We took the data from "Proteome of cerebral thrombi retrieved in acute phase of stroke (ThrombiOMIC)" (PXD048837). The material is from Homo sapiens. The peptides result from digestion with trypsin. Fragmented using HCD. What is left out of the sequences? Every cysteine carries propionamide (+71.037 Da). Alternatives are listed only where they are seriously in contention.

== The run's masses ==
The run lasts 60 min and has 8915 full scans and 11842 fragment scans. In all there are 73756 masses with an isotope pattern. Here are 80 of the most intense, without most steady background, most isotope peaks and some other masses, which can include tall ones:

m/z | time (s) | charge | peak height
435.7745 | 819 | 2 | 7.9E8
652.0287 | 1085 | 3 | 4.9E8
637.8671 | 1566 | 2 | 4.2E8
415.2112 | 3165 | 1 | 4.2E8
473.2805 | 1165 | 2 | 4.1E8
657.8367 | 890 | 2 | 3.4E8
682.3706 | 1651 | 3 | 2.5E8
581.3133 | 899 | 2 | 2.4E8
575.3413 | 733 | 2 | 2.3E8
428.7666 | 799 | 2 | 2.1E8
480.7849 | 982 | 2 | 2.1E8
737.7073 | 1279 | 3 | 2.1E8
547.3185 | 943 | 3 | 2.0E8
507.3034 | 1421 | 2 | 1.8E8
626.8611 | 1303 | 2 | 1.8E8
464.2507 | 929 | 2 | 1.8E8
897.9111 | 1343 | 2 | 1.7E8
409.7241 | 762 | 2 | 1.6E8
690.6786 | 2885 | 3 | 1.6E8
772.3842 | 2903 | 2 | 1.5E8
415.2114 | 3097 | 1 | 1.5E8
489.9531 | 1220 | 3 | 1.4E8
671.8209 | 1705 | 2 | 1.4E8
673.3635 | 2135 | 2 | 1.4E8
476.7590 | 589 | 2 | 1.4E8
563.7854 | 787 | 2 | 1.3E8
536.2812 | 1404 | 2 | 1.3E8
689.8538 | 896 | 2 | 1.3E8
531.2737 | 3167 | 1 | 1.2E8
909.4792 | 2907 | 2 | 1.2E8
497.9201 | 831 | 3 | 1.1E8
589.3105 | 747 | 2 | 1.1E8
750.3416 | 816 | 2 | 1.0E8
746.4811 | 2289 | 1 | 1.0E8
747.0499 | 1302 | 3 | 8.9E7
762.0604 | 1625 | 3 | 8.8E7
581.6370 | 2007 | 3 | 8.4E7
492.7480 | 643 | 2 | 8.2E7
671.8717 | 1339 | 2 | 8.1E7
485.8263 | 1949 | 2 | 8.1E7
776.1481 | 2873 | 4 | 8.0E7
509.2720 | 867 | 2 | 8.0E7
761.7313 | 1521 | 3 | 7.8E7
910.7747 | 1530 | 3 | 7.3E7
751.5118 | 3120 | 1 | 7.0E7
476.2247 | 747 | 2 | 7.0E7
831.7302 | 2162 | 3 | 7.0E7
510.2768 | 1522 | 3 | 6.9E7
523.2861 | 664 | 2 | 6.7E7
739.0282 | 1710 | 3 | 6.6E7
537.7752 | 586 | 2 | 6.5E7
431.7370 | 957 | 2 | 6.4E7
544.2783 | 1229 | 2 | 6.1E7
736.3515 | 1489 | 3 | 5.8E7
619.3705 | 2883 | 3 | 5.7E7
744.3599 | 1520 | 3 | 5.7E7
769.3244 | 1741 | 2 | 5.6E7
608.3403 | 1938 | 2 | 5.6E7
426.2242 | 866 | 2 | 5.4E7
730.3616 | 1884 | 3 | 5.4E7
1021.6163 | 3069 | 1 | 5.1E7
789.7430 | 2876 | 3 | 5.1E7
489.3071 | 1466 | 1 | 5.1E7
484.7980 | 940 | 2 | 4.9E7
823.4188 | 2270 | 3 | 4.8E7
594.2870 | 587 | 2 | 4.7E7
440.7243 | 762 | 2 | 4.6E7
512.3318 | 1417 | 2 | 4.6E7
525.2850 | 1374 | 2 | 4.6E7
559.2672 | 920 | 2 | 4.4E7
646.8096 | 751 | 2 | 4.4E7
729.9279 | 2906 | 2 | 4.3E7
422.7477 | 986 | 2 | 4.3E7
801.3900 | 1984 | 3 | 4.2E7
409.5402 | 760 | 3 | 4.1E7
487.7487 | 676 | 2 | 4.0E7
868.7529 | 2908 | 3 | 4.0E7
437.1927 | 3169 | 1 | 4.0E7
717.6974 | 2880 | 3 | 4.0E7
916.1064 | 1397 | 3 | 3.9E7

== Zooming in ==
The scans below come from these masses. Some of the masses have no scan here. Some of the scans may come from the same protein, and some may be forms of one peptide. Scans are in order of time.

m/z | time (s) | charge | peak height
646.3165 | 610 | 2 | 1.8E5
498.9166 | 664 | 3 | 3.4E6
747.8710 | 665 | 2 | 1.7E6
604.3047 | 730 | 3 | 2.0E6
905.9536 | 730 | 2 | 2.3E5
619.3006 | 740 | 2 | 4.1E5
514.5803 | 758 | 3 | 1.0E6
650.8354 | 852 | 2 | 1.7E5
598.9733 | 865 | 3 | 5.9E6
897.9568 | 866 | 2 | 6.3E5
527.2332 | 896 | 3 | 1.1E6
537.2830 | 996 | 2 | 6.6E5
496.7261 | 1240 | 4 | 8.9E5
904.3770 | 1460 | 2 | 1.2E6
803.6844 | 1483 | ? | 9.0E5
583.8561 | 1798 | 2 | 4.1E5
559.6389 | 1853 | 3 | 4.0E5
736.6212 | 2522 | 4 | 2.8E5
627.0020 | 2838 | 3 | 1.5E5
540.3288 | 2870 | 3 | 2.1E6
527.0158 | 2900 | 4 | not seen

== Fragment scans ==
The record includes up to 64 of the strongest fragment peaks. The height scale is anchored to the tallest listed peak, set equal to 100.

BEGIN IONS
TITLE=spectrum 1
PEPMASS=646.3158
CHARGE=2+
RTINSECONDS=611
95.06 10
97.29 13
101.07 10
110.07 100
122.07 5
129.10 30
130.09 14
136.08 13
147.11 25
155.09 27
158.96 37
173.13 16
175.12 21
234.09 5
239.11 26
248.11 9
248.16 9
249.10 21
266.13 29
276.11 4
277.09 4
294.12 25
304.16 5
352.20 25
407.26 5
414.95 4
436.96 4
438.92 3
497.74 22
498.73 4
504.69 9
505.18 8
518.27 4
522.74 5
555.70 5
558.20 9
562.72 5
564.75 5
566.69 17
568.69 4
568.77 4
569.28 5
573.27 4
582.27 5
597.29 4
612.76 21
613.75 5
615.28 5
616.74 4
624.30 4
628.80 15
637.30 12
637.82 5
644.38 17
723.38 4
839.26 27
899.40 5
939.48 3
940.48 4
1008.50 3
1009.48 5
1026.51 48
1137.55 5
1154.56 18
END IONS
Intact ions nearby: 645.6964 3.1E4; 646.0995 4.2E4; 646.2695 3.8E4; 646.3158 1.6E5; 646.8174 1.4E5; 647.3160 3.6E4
Matches: {"HQSLEAEVQTK with a sodium ion in place of a proton (+21.982 Da) (unlocalised)": "90%"}
From: Spectrin alpha chain, erythrocytic 1 (SPTA1, P02549)
Fragment assignments:
mz,ion
147.11,y1
248.16,y2
939.48,y8
1026.51,y9
1154.56,y10
266.13,b2
522.74,b9++
573.27,b10++
129.10,y1-H2O
130.09,y1-NH3
1008.50,y9-H2O
1009.48,y9-NH3
1137.55,y10-NH3
568.77,y10-H2O++
569.28,y10-NH3++
248.11,b2-H2O
249.10,b2-NH3
564.75,b10-NH3++
101.07,immonium Q
110.07,immonium H
940.48,y8 iso1

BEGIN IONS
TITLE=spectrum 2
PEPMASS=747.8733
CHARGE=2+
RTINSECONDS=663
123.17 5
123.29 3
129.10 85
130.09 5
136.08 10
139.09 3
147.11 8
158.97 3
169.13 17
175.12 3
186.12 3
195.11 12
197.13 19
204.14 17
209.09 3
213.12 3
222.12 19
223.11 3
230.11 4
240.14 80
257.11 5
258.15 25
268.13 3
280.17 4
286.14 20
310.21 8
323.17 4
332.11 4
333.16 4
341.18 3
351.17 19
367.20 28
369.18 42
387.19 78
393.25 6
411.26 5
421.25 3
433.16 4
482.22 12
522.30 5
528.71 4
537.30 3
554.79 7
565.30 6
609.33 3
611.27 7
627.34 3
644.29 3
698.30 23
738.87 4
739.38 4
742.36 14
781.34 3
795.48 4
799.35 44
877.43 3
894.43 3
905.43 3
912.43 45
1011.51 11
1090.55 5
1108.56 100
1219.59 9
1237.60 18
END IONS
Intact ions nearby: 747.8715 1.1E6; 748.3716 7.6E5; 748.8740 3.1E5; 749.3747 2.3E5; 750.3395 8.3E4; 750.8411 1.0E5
Matches: {"EKEPVLTSEDYGK": "99%"}
From: Spectrin alpha chain, erythrocytic 1 (SPTA1, P02549)
Fragment assignments:
mz,ion
147.11,y1
204.14,y2
367.20,y3
611.27,y5
698.30,y6
799.35,y7
912.43,y8
1011.51,y9
1108.56,y10
554.79,y10++
1237.60,y11
258.15,b2
387.19,b3
129.10,y1-H2O
130.09,y1-NH3
186.12,y2-H2O
781.34,y7-H2O
894.43,y8-H2O
1090.55,y10-H2O
1219.59,y11-H2O
240.14,b2-H2O
369.18,b3-H2O
565.30,b5-H2O
738.87,precursor-H2O++
169.13,internal PV-CO
197.13,internal PV
310.21,internal PVL
332.11,internal SED
411.26,internal PVLT
433.16,internal TSED
627.34,internal PVLTSE
136.08,immonium Y
739.38,precursor-H2O++ iso1

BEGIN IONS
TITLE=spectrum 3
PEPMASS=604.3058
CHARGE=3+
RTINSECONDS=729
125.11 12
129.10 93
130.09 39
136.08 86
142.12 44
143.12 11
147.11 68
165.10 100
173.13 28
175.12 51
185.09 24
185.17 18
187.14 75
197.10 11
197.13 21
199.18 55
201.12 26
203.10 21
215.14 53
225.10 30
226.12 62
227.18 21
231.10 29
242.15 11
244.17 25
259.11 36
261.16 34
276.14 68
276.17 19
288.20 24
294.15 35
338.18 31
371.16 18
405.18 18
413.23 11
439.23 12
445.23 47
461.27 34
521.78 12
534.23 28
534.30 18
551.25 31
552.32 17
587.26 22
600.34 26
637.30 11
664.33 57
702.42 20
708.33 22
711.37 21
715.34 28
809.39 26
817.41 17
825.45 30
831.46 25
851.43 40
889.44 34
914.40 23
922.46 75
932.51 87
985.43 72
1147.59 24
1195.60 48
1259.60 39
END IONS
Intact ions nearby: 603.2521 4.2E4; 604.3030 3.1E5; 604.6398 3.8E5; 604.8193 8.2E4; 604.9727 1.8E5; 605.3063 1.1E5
Matches: {"LTLSHPSDAPQIQEM[Oxidation]K": "99%"}
From: Spectrin alpha chain, erythrocytic 1 (SPTA1, P02549)
Fragment assignments:
mz,ion
147.11,y1
294.15,y2
551.25,y4
664.33,y5
889.44,y7
445.23,y7++
1259.60,y11
215.14,b2
552.32,b5
851.43,b8
922.46,b9
1147.59,b11
129.10,y1-H2O
130.09,y1-NH3
405.18,y3-H2O
534.23,y4-NH3
600.34,y5-CH4SO
825.45,y7-CH4SO
413.23,y7-CH4SO++
1195.60,y11-CH4SO
197.13,b2-H2O
534.30,b5-H2O
187.14,a2
338.18,internal LSH
371.16,internal PSDA
439.23,internal TLSH

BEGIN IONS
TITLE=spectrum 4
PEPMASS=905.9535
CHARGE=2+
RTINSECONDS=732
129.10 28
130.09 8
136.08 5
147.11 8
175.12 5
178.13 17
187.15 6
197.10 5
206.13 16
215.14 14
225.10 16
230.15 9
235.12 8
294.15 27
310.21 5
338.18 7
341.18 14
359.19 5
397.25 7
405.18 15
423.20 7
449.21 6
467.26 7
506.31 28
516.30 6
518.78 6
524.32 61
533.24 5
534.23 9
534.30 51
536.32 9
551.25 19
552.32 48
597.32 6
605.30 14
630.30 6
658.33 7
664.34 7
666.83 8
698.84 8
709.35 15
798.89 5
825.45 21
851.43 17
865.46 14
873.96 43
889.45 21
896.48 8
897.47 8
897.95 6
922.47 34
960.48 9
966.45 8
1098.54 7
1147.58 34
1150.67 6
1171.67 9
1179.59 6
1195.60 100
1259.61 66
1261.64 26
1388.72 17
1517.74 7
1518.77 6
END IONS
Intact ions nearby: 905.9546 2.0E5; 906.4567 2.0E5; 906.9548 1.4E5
The same neutral mass as scan 3, at another charge and at about the same time. The peaks in common include scan 3's b9, b11, y1, y2, y4, y5, y7 and y11.
Matches: {"LTLSHPSDAPQIQEM[Oxidation]K": "99%"}
From: Spectrin alpha chain, erythrocytic 1 (SPTA1, P02549)
Fragment assignments:
mz,ion
147.11,y1
294.15,y2
423.20,y3
551.25,y4
664.34,y5
889.45,y7
960.48,y8
1259.61,y11
630.30,y11++
698.84,y12++
798.89,y14++
215.14,b2
552.32,b5
851.43,b8
922.47,b9
1147.58,b11
1388.72,b13
1517.74,b14
129.10,y1-H2O
130.09,y1-NH3
230.15,y2-CH4SO
359.19,y3-CH4SO
405.18,y3-H2O
533.24,y4-H2O
534.23,y4-NH3
825.45,y7-CH4SO
896.48,y8-CH4SO
1098.54,y10-CH4SO
1195.60,y11-CH4SO
666.83,y12-CH4SO++
310.21,b3-H2O
397.25,b4-H2O
534.30,b5-H2O
187.15,a2
524.32,a5
873.96,precursor-CH4SO++
197.10,internal SH-CO
225.10,internal SH
235.12,internal HP
338.18,internal LSH
467.26,internal PQIQ

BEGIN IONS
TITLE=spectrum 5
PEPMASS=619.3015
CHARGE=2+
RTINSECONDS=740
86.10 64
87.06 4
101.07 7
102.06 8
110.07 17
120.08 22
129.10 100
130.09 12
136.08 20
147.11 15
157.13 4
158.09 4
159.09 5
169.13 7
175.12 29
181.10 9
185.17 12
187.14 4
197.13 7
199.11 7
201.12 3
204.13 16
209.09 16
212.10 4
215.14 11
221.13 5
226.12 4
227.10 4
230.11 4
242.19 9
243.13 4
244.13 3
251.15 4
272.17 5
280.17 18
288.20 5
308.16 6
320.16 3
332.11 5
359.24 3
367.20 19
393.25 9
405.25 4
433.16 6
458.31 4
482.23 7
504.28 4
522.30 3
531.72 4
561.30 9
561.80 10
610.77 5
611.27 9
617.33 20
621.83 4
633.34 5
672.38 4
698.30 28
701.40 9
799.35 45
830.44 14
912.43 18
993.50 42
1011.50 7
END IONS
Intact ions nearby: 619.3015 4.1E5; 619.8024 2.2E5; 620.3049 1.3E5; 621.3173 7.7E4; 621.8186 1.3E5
Relative to scan 2, the neutral mass is about 257.14 Da lighter. Recurring here: that scan's y1, y2, y3, y5, y6, y7, y8 and y9.
Matches: {"EPVLTSEDYGK": "99%"}
From: Spectrin alpha chain, erythrocytic 1 (SPTA1, P02549)
Fragment assignments:
mz,ion
147.11,y1
204.13,y2
367.20,y3
482.23,y4
611.27,y5
698.30,y6
799.35,y7
912.43,y8
1011.50,y9
227.10,b2
129.10,y1-H2O
130.09,y1-NH3
209.09,b2-H2O
308.16,b3-H2O
522.30,b5-H2O
102.06,a1
199.11,a2
169.13,internal PV-CO
187.14,internal LT-CO
197.13,internal PV
215.14,internal LT
332.11,internal SED
433.16,internal TSED
86.10,immonium L/I
136.08,immonium Y

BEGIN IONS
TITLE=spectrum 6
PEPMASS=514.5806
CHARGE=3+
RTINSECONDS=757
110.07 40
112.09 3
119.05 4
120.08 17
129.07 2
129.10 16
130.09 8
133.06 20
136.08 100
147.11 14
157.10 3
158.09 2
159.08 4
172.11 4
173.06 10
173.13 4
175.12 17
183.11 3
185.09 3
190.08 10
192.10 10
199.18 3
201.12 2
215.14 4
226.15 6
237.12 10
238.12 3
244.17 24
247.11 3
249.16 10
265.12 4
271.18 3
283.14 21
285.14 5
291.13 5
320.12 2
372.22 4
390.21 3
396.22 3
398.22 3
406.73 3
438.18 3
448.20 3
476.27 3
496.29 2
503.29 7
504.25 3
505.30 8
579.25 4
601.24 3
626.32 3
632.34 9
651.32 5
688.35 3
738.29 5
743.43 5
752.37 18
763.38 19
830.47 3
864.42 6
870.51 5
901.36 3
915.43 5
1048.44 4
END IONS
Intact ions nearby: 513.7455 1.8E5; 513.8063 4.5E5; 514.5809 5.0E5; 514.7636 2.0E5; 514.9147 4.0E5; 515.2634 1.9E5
Matches: {"YFHHNSDFHIPK": "90%"}
From: Low affinity immunoglobulin gamma Fc region receptor III-B (FCGR3B, O75015)
Fragment assignments:
mz,ion
147.11,y1
244.17,y2
448.20,b3
901.36,b7
1048.44,b8
129.10,y1-H2O
130.09,y1-NH3
226.15,y2-H2O
283.14,a2
285.14,internal FH
398.22,internal FHI
110.07,immonium H
120.08,immonium F
136.08,immonium Y

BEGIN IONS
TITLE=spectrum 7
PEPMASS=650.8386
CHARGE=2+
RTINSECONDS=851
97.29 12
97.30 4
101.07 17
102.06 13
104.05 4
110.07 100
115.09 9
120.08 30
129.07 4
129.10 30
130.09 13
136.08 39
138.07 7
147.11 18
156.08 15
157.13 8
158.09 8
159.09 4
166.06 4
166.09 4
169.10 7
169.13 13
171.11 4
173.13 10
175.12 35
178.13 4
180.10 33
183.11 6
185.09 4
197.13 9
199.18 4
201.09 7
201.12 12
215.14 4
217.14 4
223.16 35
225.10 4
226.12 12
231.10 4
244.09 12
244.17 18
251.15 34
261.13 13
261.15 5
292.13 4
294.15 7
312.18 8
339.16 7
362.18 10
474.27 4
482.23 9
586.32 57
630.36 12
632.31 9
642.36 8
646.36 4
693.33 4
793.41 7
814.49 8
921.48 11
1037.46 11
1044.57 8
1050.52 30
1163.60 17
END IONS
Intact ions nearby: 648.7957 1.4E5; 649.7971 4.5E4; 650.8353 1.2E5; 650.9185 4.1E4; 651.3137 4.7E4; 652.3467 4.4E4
Matches: {"HLEQFATEGLR": "99%"}
From: Phospholipid-transporting ATPase IA (ATP8A1, Q9Y2Q0)
Fragment assignments:
mz,ion
175.12,y1
474.27,y4
793.41,y7
921.48,y8
1050.52,y9
1163.60,y10
251.15,b2
158.09,y1-NH3
362.18,b3-H2O
223.16,a2
101.07,immonium Q
102.06,immonium E
110.07,immonium H
120.08,immonium F

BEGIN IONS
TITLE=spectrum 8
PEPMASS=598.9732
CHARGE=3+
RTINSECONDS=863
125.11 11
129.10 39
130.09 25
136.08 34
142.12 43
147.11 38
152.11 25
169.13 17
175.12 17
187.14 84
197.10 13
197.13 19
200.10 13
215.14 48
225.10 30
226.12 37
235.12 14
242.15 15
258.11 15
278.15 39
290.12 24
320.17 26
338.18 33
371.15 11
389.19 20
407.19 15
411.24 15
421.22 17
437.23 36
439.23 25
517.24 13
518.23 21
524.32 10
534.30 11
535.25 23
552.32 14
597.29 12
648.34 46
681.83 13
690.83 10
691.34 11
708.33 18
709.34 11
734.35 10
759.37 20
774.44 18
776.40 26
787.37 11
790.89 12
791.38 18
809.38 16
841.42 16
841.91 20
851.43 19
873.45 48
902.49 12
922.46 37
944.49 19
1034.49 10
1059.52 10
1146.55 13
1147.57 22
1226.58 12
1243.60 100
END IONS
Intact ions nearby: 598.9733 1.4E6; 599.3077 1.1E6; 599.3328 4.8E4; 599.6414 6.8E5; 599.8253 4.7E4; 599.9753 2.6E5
Against scan 4, this peptide measures about 15.99 Da lighter. Recurring here: that scan's b2, b5, b8, b9, b11 and y1. Shifted by that mass: scan 4's y2 to 278.15, y3 to 407.19, y4 to 535.25, y5 to 648.34, y7 to 873.45.
Matches: {"LTLSHPSDAPQIQEMK": "99%"}
From: Spectrin alpha chain, erythrocytic 1 (SPTA1, P02549)
Fragment assignments:
mz,ion
147.11,y1
278.15,y2
407.19,y3
535.25,y4
648.34,y5
776.40,y6
873.45,y7
437.23,y7++
944.49,y8
1059.52,y9
1146.55,y10
1243.60,y11
690.83,y12++
734.35,y13++
790.89,y14++
841.42,y15++
215.14,b2
552.32,b5
851.43,b8
922.46,b9
1147.57,b11
129.10,y1-H2O
130.09,y1-NH3
389.19,y3-H2O
517.24,y4-H2O
518.23,y4-NH3
759.37,y6-NH3
1226.58,y11-NH3
681.83,y12-H2O++
197.13,b2-H2O
534.30,b5-H2O
187.14,a2
524.32,a5
197.10,internal SH-CO
225.10,internal SH
226.12,internal PQ
235.12,internal HP
242.15,internal QI
258.11,internal QE
320.17,internal LSH-H2O
338.18,internal LSH
371.15,internal PSDA
439.23,internal TLSH
691.34,y12++ iso1
841.91,y15++ iso1

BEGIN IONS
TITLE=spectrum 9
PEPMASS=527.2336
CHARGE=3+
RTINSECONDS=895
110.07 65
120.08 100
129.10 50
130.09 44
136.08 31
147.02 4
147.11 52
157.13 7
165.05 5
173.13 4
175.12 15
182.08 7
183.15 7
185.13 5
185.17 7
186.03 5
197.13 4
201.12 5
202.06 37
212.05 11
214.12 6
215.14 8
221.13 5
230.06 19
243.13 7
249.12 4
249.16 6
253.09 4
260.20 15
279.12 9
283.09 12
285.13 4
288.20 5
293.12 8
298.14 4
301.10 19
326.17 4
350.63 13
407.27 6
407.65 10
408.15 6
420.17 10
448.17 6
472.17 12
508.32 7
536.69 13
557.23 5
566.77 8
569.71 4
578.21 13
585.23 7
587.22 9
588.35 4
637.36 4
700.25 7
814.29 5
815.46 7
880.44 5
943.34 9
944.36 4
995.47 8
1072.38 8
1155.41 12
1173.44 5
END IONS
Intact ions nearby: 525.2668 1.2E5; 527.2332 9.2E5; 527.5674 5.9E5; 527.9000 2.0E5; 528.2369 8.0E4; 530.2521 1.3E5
Matches: no confident match

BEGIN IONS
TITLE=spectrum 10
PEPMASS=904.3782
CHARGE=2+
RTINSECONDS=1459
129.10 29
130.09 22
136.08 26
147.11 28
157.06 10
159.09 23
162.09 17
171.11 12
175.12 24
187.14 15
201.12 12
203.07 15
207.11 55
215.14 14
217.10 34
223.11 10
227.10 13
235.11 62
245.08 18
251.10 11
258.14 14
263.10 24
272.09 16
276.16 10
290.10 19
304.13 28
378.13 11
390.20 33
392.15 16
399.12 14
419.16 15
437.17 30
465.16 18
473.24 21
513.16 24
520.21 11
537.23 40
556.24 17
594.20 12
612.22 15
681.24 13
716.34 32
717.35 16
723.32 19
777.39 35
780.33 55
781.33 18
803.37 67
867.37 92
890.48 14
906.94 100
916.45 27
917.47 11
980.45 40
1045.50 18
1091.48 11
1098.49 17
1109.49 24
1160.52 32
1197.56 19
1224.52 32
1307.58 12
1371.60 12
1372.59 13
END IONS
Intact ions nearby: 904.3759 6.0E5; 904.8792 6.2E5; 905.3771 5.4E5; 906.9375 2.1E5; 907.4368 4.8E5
Matches: {"FSSDFDELSGWM[Oxidation]NEK": "99%"}
From: Spectrin alpha chain, erythrocytic 1 (SPTA1, P02549)
Fragment assignments:
mz,ion
147.11,y1
276.16,y2
390.20,y3
537.23,y4
723.32,y5
780.33,y6
867.37,y7
980.45,y8
1109.49,y9
1224.52,y10
1371.60,y11
235.11,b2
437.17,b4
129.10,y1-H2O
130.09,y1-NH3
258.14,y2-H2O
473.24,y4-CH4SO
520.21,y4-NH3
716.34,y6-CH4SO
803.37,y7-CH4SO
916.45,y8-CH4SO
1045.50,y9-CH4SO
1091.48,y9-H2O
1160.52,y10-CH4SO
217.10,b2-H2O
304.13,b3-H2O
419.16,b4-H2O
207.11,a2
201.12,internal LS
203.07,internal SD
245.08,internal DE
263.10,internal DF
272.09,internal SSD-H2O
290.10,internal SSD
378.13,internal DFD
392.15,internal FDE
465.16,internal SDFD
159.09,immonium W

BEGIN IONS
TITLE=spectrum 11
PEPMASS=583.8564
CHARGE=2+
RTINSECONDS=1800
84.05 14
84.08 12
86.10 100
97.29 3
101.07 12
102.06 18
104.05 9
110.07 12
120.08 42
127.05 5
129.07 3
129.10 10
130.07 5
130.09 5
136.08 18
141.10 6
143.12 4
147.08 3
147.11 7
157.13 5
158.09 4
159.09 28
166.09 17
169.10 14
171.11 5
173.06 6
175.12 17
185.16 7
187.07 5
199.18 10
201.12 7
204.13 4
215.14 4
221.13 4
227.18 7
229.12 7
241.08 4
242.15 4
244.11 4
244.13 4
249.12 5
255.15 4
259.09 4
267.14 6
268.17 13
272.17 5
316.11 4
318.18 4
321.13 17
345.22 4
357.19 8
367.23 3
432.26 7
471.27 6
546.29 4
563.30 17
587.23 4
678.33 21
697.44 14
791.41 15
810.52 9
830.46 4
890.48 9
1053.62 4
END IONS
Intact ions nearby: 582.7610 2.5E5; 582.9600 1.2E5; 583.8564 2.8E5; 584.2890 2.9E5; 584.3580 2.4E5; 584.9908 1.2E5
Matches: {"IGWLLLQAPR": "90%"}
From: Low affinity immunoglobulin gamma Fc region receptor III-B (FCGR3B, O75015) (or a close relative)
Fragment assignments:
mz,ion
175.12,y1
272.17,y2
471.27,y4
697.44,y6
810.52,y7
1053.62,y9
171.11,b2
357.19,b3
158.09,y1-NH3
255.15,y2-NH3
143.12,a2
84.05,immonium Q-NH3
86.10,immonium L/I
101.07,immonium Q
159.09,immonium W

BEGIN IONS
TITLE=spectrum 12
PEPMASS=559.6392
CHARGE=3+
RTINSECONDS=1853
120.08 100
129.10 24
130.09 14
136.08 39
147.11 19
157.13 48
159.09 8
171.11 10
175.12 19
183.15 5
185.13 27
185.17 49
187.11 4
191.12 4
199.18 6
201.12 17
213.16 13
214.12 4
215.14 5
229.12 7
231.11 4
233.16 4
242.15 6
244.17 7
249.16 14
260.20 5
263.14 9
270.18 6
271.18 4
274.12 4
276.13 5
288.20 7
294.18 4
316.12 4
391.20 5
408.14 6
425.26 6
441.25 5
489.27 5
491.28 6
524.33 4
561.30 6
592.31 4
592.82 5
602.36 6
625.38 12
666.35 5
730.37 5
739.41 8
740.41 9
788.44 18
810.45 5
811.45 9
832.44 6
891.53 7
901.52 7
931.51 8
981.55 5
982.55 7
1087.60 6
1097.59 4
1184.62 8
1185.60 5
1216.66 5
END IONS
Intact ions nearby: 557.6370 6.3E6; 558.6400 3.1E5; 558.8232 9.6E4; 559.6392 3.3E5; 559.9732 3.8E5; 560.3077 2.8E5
Matches: {"ALLYEDALYTVLHR": "98%"}
From: Protein unc-13 homolog D (UNC13D, Q70J99)
Fragment assignments:
mz,ion
175.12,y1
425.26,y3
524.33,y4
625.38,y5
788.44,y6
901.52,y7
1087.60,y9
185.13,b2
157.13,a2
316.12,internal EDA
408.14,internal YED
136.08,immonium Y

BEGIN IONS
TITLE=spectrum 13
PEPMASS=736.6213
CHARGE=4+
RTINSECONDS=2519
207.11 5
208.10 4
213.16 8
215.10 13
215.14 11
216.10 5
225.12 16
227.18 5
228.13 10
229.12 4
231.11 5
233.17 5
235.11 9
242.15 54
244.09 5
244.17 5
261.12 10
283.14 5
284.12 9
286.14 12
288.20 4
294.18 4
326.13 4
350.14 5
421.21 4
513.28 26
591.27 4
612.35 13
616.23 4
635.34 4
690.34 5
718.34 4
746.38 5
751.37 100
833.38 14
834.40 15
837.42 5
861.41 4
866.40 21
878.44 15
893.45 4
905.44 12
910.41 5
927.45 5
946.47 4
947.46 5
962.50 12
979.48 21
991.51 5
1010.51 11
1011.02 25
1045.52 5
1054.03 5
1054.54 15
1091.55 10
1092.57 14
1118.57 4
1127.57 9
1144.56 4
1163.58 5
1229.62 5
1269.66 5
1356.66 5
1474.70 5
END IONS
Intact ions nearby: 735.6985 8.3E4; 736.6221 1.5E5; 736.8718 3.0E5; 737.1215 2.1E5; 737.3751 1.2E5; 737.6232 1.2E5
Matches: {"IQVDAYFSPIHSQLDHLLDPSSFTGR": "90%"}
From: Adenylosuccinate lyase (ADSL, P30566)
Fragment assignments:
mz,ion
751.37,y7
866.40,y8
979.48,y9
1092.57,y10
1229.62,y11
905.44,y16++
1010.51,y18++
1054.03,y19++
1127.57,y20++
242.15,b2
690.34,b6
837.42,b7
1356.66,b24++
1045.52,y19-NH3++
1118.57,y20-H2O++
225.12,b2-NH3
207.11,internal AY-CO
215.10,internal VD
216.10,internal SQ
227.18,internal LL
228.13,internal QV
229.12,internal LD
235.11,internal AY
286.14,internal VDA
350.14,internal DAY
1011.02,y18++ iso1

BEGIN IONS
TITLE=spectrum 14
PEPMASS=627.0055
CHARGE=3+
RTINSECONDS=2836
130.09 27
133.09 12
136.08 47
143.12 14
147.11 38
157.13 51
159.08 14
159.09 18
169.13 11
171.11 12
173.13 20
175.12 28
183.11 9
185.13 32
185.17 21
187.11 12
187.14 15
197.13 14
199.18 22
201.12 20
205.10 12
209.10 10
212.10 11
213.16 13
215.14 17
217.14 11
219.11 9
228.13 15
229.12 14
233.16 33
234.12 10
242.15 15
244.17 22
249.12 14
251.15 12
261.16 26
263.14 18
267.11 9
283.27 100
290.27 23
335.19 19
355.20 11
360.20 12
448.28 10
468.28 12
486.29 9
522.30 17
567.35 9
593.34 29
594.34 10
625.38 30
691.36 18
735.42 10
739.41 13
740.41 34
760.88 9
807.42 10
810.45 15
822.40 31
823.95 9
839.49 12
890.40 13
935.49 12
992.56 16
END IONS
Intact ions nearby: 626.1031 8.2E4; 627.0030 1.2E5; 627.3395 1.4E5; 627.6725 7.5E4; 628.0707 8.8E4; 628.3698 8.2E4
Matches: {"TGTIIVIDMLMENISTK": "90%"}
From: Tyrosine-protein phosphatase non-receptor type 6 (PTPN6, P29350)
Fragment assignments:
mz,ion
147.11,y1
335.19,y3
448.28,y4
691.36,y6
822.40,y7
935.49,y8
810.45,y14++
159.08,b2
486.29,b5
130.09,y1-NH3
355.20,b4-H2O
468.28,b5-H2O
567.35,b6-H2O

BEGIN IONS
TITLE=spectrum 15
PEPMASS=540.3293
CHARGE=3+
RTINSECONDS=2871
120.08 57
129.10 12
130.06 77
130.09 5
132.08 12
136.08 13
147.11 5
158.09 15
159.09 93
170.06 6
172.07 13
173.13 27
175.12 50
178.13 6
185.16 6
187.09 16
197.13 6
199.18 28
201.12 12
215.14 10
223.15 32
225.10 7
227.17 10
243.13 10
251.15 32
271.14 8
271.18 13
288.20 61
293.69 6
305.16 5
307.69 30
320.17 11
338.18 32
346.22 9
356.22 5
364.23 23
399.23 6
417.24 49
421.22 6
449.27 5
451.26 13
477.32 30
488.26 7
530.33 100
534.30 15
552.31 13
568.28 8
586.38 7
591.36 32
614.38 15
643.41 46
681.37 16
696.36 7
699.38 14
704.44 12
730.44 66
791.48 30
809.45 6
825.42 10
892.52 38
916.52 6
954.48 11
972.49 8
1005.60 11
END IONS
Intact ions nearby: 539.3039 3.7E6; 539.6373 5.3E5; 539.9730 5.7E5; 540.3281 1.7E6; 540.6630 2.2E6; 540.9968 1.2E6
Matches: {"HILLHLTSLGVLFR": "99%"}
From: Hexokinase-3 (HK3, P52790)
Fragment assignments:
mz,ion
175.12,y1
591.36,y5
704.44,y6
791.48,y7
892.52,y8
1005.60,y9
251.15,b2
364.23,b3
477.32,b4
614.38,b5
307.69,b5++
158.09,y1-NH3
305.16,y2-NH3
346.22,b3-H2O
223.15,a2
586.38,a5
120.08,immonium F

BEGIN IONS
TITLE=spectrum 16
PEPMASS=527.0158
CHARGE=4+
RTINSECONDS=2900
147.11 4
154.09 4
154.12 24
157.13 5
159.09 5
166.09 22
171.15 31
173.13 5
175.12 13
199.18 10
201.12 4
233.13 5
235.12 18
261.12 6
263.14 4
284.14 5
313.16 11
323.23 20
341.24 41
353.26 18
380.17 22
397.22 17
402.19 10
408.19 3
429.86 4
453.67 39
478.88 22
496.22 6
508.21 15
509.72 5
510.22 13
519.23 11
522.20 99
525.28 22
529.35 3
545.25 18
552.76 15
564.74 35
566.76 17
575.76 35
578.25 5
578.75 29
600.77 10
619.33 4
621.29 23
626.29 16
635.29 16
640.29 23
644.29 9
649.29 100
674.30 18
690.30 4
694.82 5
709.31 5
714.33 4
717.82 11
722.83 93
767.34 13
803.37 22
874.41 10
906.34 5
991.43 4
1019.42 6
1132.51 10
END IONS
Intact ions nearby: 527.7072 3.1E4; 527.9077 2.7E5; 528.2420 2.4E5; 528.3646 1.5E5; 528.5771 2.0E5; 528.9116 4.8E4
Matches: {"[Acetyl]-MSEESDGKLIEDSLIQLR": "90%"}
From: Protein IFIT1 homolog B (IFIT1B, Q5T764)
Fragment assignments:
mz,ion
175.12,y1
529.35,y4
906.34,b8
453.67,b8++
1019.42,b9
510.22,b9++
1132.51,b10
566.76,b10++
991.43,a9

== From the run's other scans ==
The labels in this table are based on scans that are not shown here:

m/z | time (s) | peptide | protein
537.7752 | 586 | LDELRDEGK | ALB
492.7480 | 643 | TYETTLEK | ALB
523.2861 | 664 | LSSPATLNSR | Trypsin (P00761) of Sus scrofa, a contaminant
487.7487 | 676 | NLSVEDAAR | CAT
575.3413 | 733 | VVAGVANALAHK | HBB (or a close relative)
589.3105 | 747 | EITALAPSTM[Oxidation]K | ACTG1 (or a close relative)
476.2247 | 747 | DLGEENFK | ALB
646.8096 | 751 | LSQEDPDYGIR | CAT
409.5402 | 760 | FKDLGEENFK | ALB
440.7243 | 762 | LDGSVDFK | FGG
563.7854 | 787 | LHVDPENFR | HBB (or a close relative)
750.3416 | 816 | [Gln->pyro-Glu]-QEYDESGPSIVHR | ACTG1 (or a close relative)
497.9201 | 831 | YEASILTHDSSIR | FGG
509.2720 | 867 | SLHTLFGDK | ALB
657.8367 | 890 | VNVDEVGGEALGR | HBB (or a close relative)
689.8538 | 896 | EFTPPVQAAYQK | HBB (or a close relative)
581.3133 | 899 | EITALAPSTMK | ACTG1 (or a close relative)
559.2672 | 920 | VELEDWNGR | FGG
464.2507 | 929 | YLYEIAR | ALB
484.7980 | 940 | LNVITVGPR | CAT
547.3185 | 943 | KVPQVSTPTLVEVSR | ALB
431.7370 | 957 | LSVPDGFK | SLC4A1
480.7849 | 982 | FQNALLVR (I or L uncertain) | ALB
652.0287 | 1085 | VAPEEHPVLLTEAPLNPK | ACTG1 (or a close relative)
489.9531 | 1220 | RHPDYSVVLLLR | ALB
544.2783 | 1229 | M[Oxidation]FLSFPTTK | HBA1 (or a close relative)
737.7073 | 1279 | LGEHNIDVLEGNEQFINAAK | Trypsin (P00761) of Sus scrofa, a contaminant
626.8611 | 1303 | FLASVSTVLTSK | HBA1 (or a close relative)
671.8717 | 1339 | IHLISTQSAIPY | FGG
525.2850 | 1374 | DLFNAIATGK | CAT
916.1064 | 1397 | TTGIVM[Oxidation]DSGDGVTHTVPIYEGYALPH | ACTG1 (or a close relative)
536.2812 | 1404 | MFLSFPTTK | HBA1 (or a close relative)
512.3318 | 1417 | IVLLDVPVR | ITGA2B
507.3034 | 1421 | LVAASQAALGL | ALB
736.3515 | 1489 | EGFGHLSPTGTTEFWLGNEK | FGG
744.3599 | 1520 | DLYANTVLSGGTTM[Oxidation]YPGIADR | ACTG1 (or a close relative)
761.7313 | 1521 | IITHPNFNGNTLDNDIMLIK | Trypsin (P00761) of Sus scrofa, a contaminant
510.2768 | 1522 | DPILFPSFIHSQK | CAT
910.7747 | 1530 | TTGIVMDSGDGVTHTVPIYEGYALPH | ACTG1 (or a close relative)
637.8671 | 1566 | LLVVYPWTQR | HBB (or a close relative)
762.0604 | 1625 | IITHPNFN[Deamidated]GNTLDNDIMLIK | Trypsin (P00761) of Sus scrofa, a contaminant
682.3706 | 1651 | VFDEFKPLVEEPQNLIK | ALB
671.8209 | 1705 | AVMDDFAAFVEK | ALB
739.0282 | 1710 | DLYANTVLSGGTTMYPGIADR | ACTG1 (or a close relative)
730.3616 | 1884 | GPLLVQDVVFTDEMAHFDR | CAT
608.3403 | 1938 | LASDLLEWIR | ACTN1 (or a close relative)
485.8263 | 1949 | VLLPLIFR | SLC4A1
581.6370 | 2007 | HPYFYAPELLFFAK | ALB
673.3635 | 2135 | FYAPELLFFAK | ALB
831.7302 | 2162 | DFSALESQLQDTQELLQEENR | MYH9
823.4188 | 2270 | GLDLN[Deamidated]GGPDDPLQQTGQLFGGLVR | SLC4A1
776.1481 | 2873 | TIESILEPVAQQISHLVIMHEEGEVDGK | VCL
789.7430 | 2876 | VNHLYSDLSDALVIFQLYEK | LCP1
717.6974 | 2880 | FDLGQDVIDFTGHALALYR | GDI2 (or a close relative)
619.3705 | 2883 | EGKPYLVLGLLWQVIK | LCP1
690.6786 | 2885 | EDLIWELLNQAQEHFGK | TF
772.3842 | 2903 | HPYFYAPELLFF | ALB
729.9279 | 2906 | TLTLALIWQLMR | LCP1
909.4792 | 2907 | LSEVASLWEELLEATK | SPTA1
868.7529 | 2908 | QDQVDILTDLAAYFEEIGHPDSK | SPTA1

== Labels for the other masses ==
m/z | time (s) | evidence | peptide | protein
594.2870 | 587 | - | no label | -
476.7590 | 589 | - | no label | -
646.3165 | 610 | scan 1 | HQSLEAEVQTK with a sodium ion in place of a proton (+21.982 Da); the site is not settled | SPTA1
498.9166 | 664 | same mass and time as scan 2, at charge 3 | EKEPVLTSEDYGK | SPTA1
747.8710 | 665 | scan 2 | EKEPVLTSEDYGK | SPTA1
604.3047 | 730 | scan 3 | LTLSHPSDAPQIQEM[Oxidation]K | SPTA1
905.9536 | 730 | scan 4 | LTLSHPSDAPQIQEM[Oxidation]K | SPTA1
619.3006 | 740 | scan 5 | EPVLTSEDYGK | SPTA1
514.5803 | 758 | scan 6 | YFHHNSDFHIPK | FCGR3B
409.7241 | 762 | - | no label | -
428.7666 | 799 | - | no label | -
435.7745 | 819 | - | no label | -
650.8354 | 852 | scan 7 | HLEQFATEGLR | ATP8A1
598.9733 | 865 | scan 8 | LTLSHPSDAPQIQEMK | SPTA1
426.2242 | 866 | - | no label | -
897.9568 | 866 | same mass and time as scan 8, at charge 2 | LTLSHPSDAPQIQEMK | SPTA1
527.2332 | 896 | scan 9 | no label | -
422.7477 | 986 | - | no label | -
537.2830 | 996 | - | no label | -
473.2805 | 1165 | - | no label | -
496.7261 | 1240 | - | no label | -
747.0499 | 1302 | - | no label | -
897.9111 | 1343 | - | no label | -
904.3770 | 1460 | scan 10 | FSSDFDELSGWM[Oxidation]NEK | SPTA1
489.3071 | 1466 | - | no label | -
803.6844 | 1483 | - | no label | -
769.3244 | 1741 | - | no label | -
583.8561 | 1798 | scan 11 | IGWLLLQAPR | FCGR3B (or a close relative)
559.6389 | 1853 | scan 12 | ALLYEDALYTVLHR | UNC13D
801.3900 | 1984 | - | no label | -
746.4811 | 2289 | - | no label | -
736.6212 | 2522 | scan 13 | IQVDAYFSPIHSQLDHLLDPSSFTGR | ADSL
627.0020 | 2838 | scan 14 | TGTIIVIDMLMENISTK | PTPN6
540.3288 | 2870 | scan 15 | HILLHLTSLGVLFR | HK3
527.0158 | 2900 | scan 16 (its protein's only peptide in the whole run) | [Acetyl]-MSEESDGKLIEDSLIQLR | IFIT1B (rests on one peptide)
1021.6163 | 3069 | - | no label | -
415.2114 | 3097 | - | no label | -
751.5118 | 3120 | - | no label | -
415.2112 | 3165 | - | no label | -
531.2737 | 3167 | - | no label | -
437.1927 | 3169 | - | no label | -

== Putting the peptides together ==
- Scans 1, 2, 3, 4, 5, 8 and 10: 5 peptides of Spectrin alpha chain, erythrocytic 1 (SPTA1, P02549). These scans cover residues 94-104, 282-294, 330-345 and 375-389 of its 2419 residues.
- Scans 6 and 11: 2 peptides of Low affinity immunoglobulin gamma Fc region receptor III-B (FCGR3B, O75015). These scans cover residues 106-115 and 150-161 of its 233 residues. 1 of the peptides could also come from a close relative.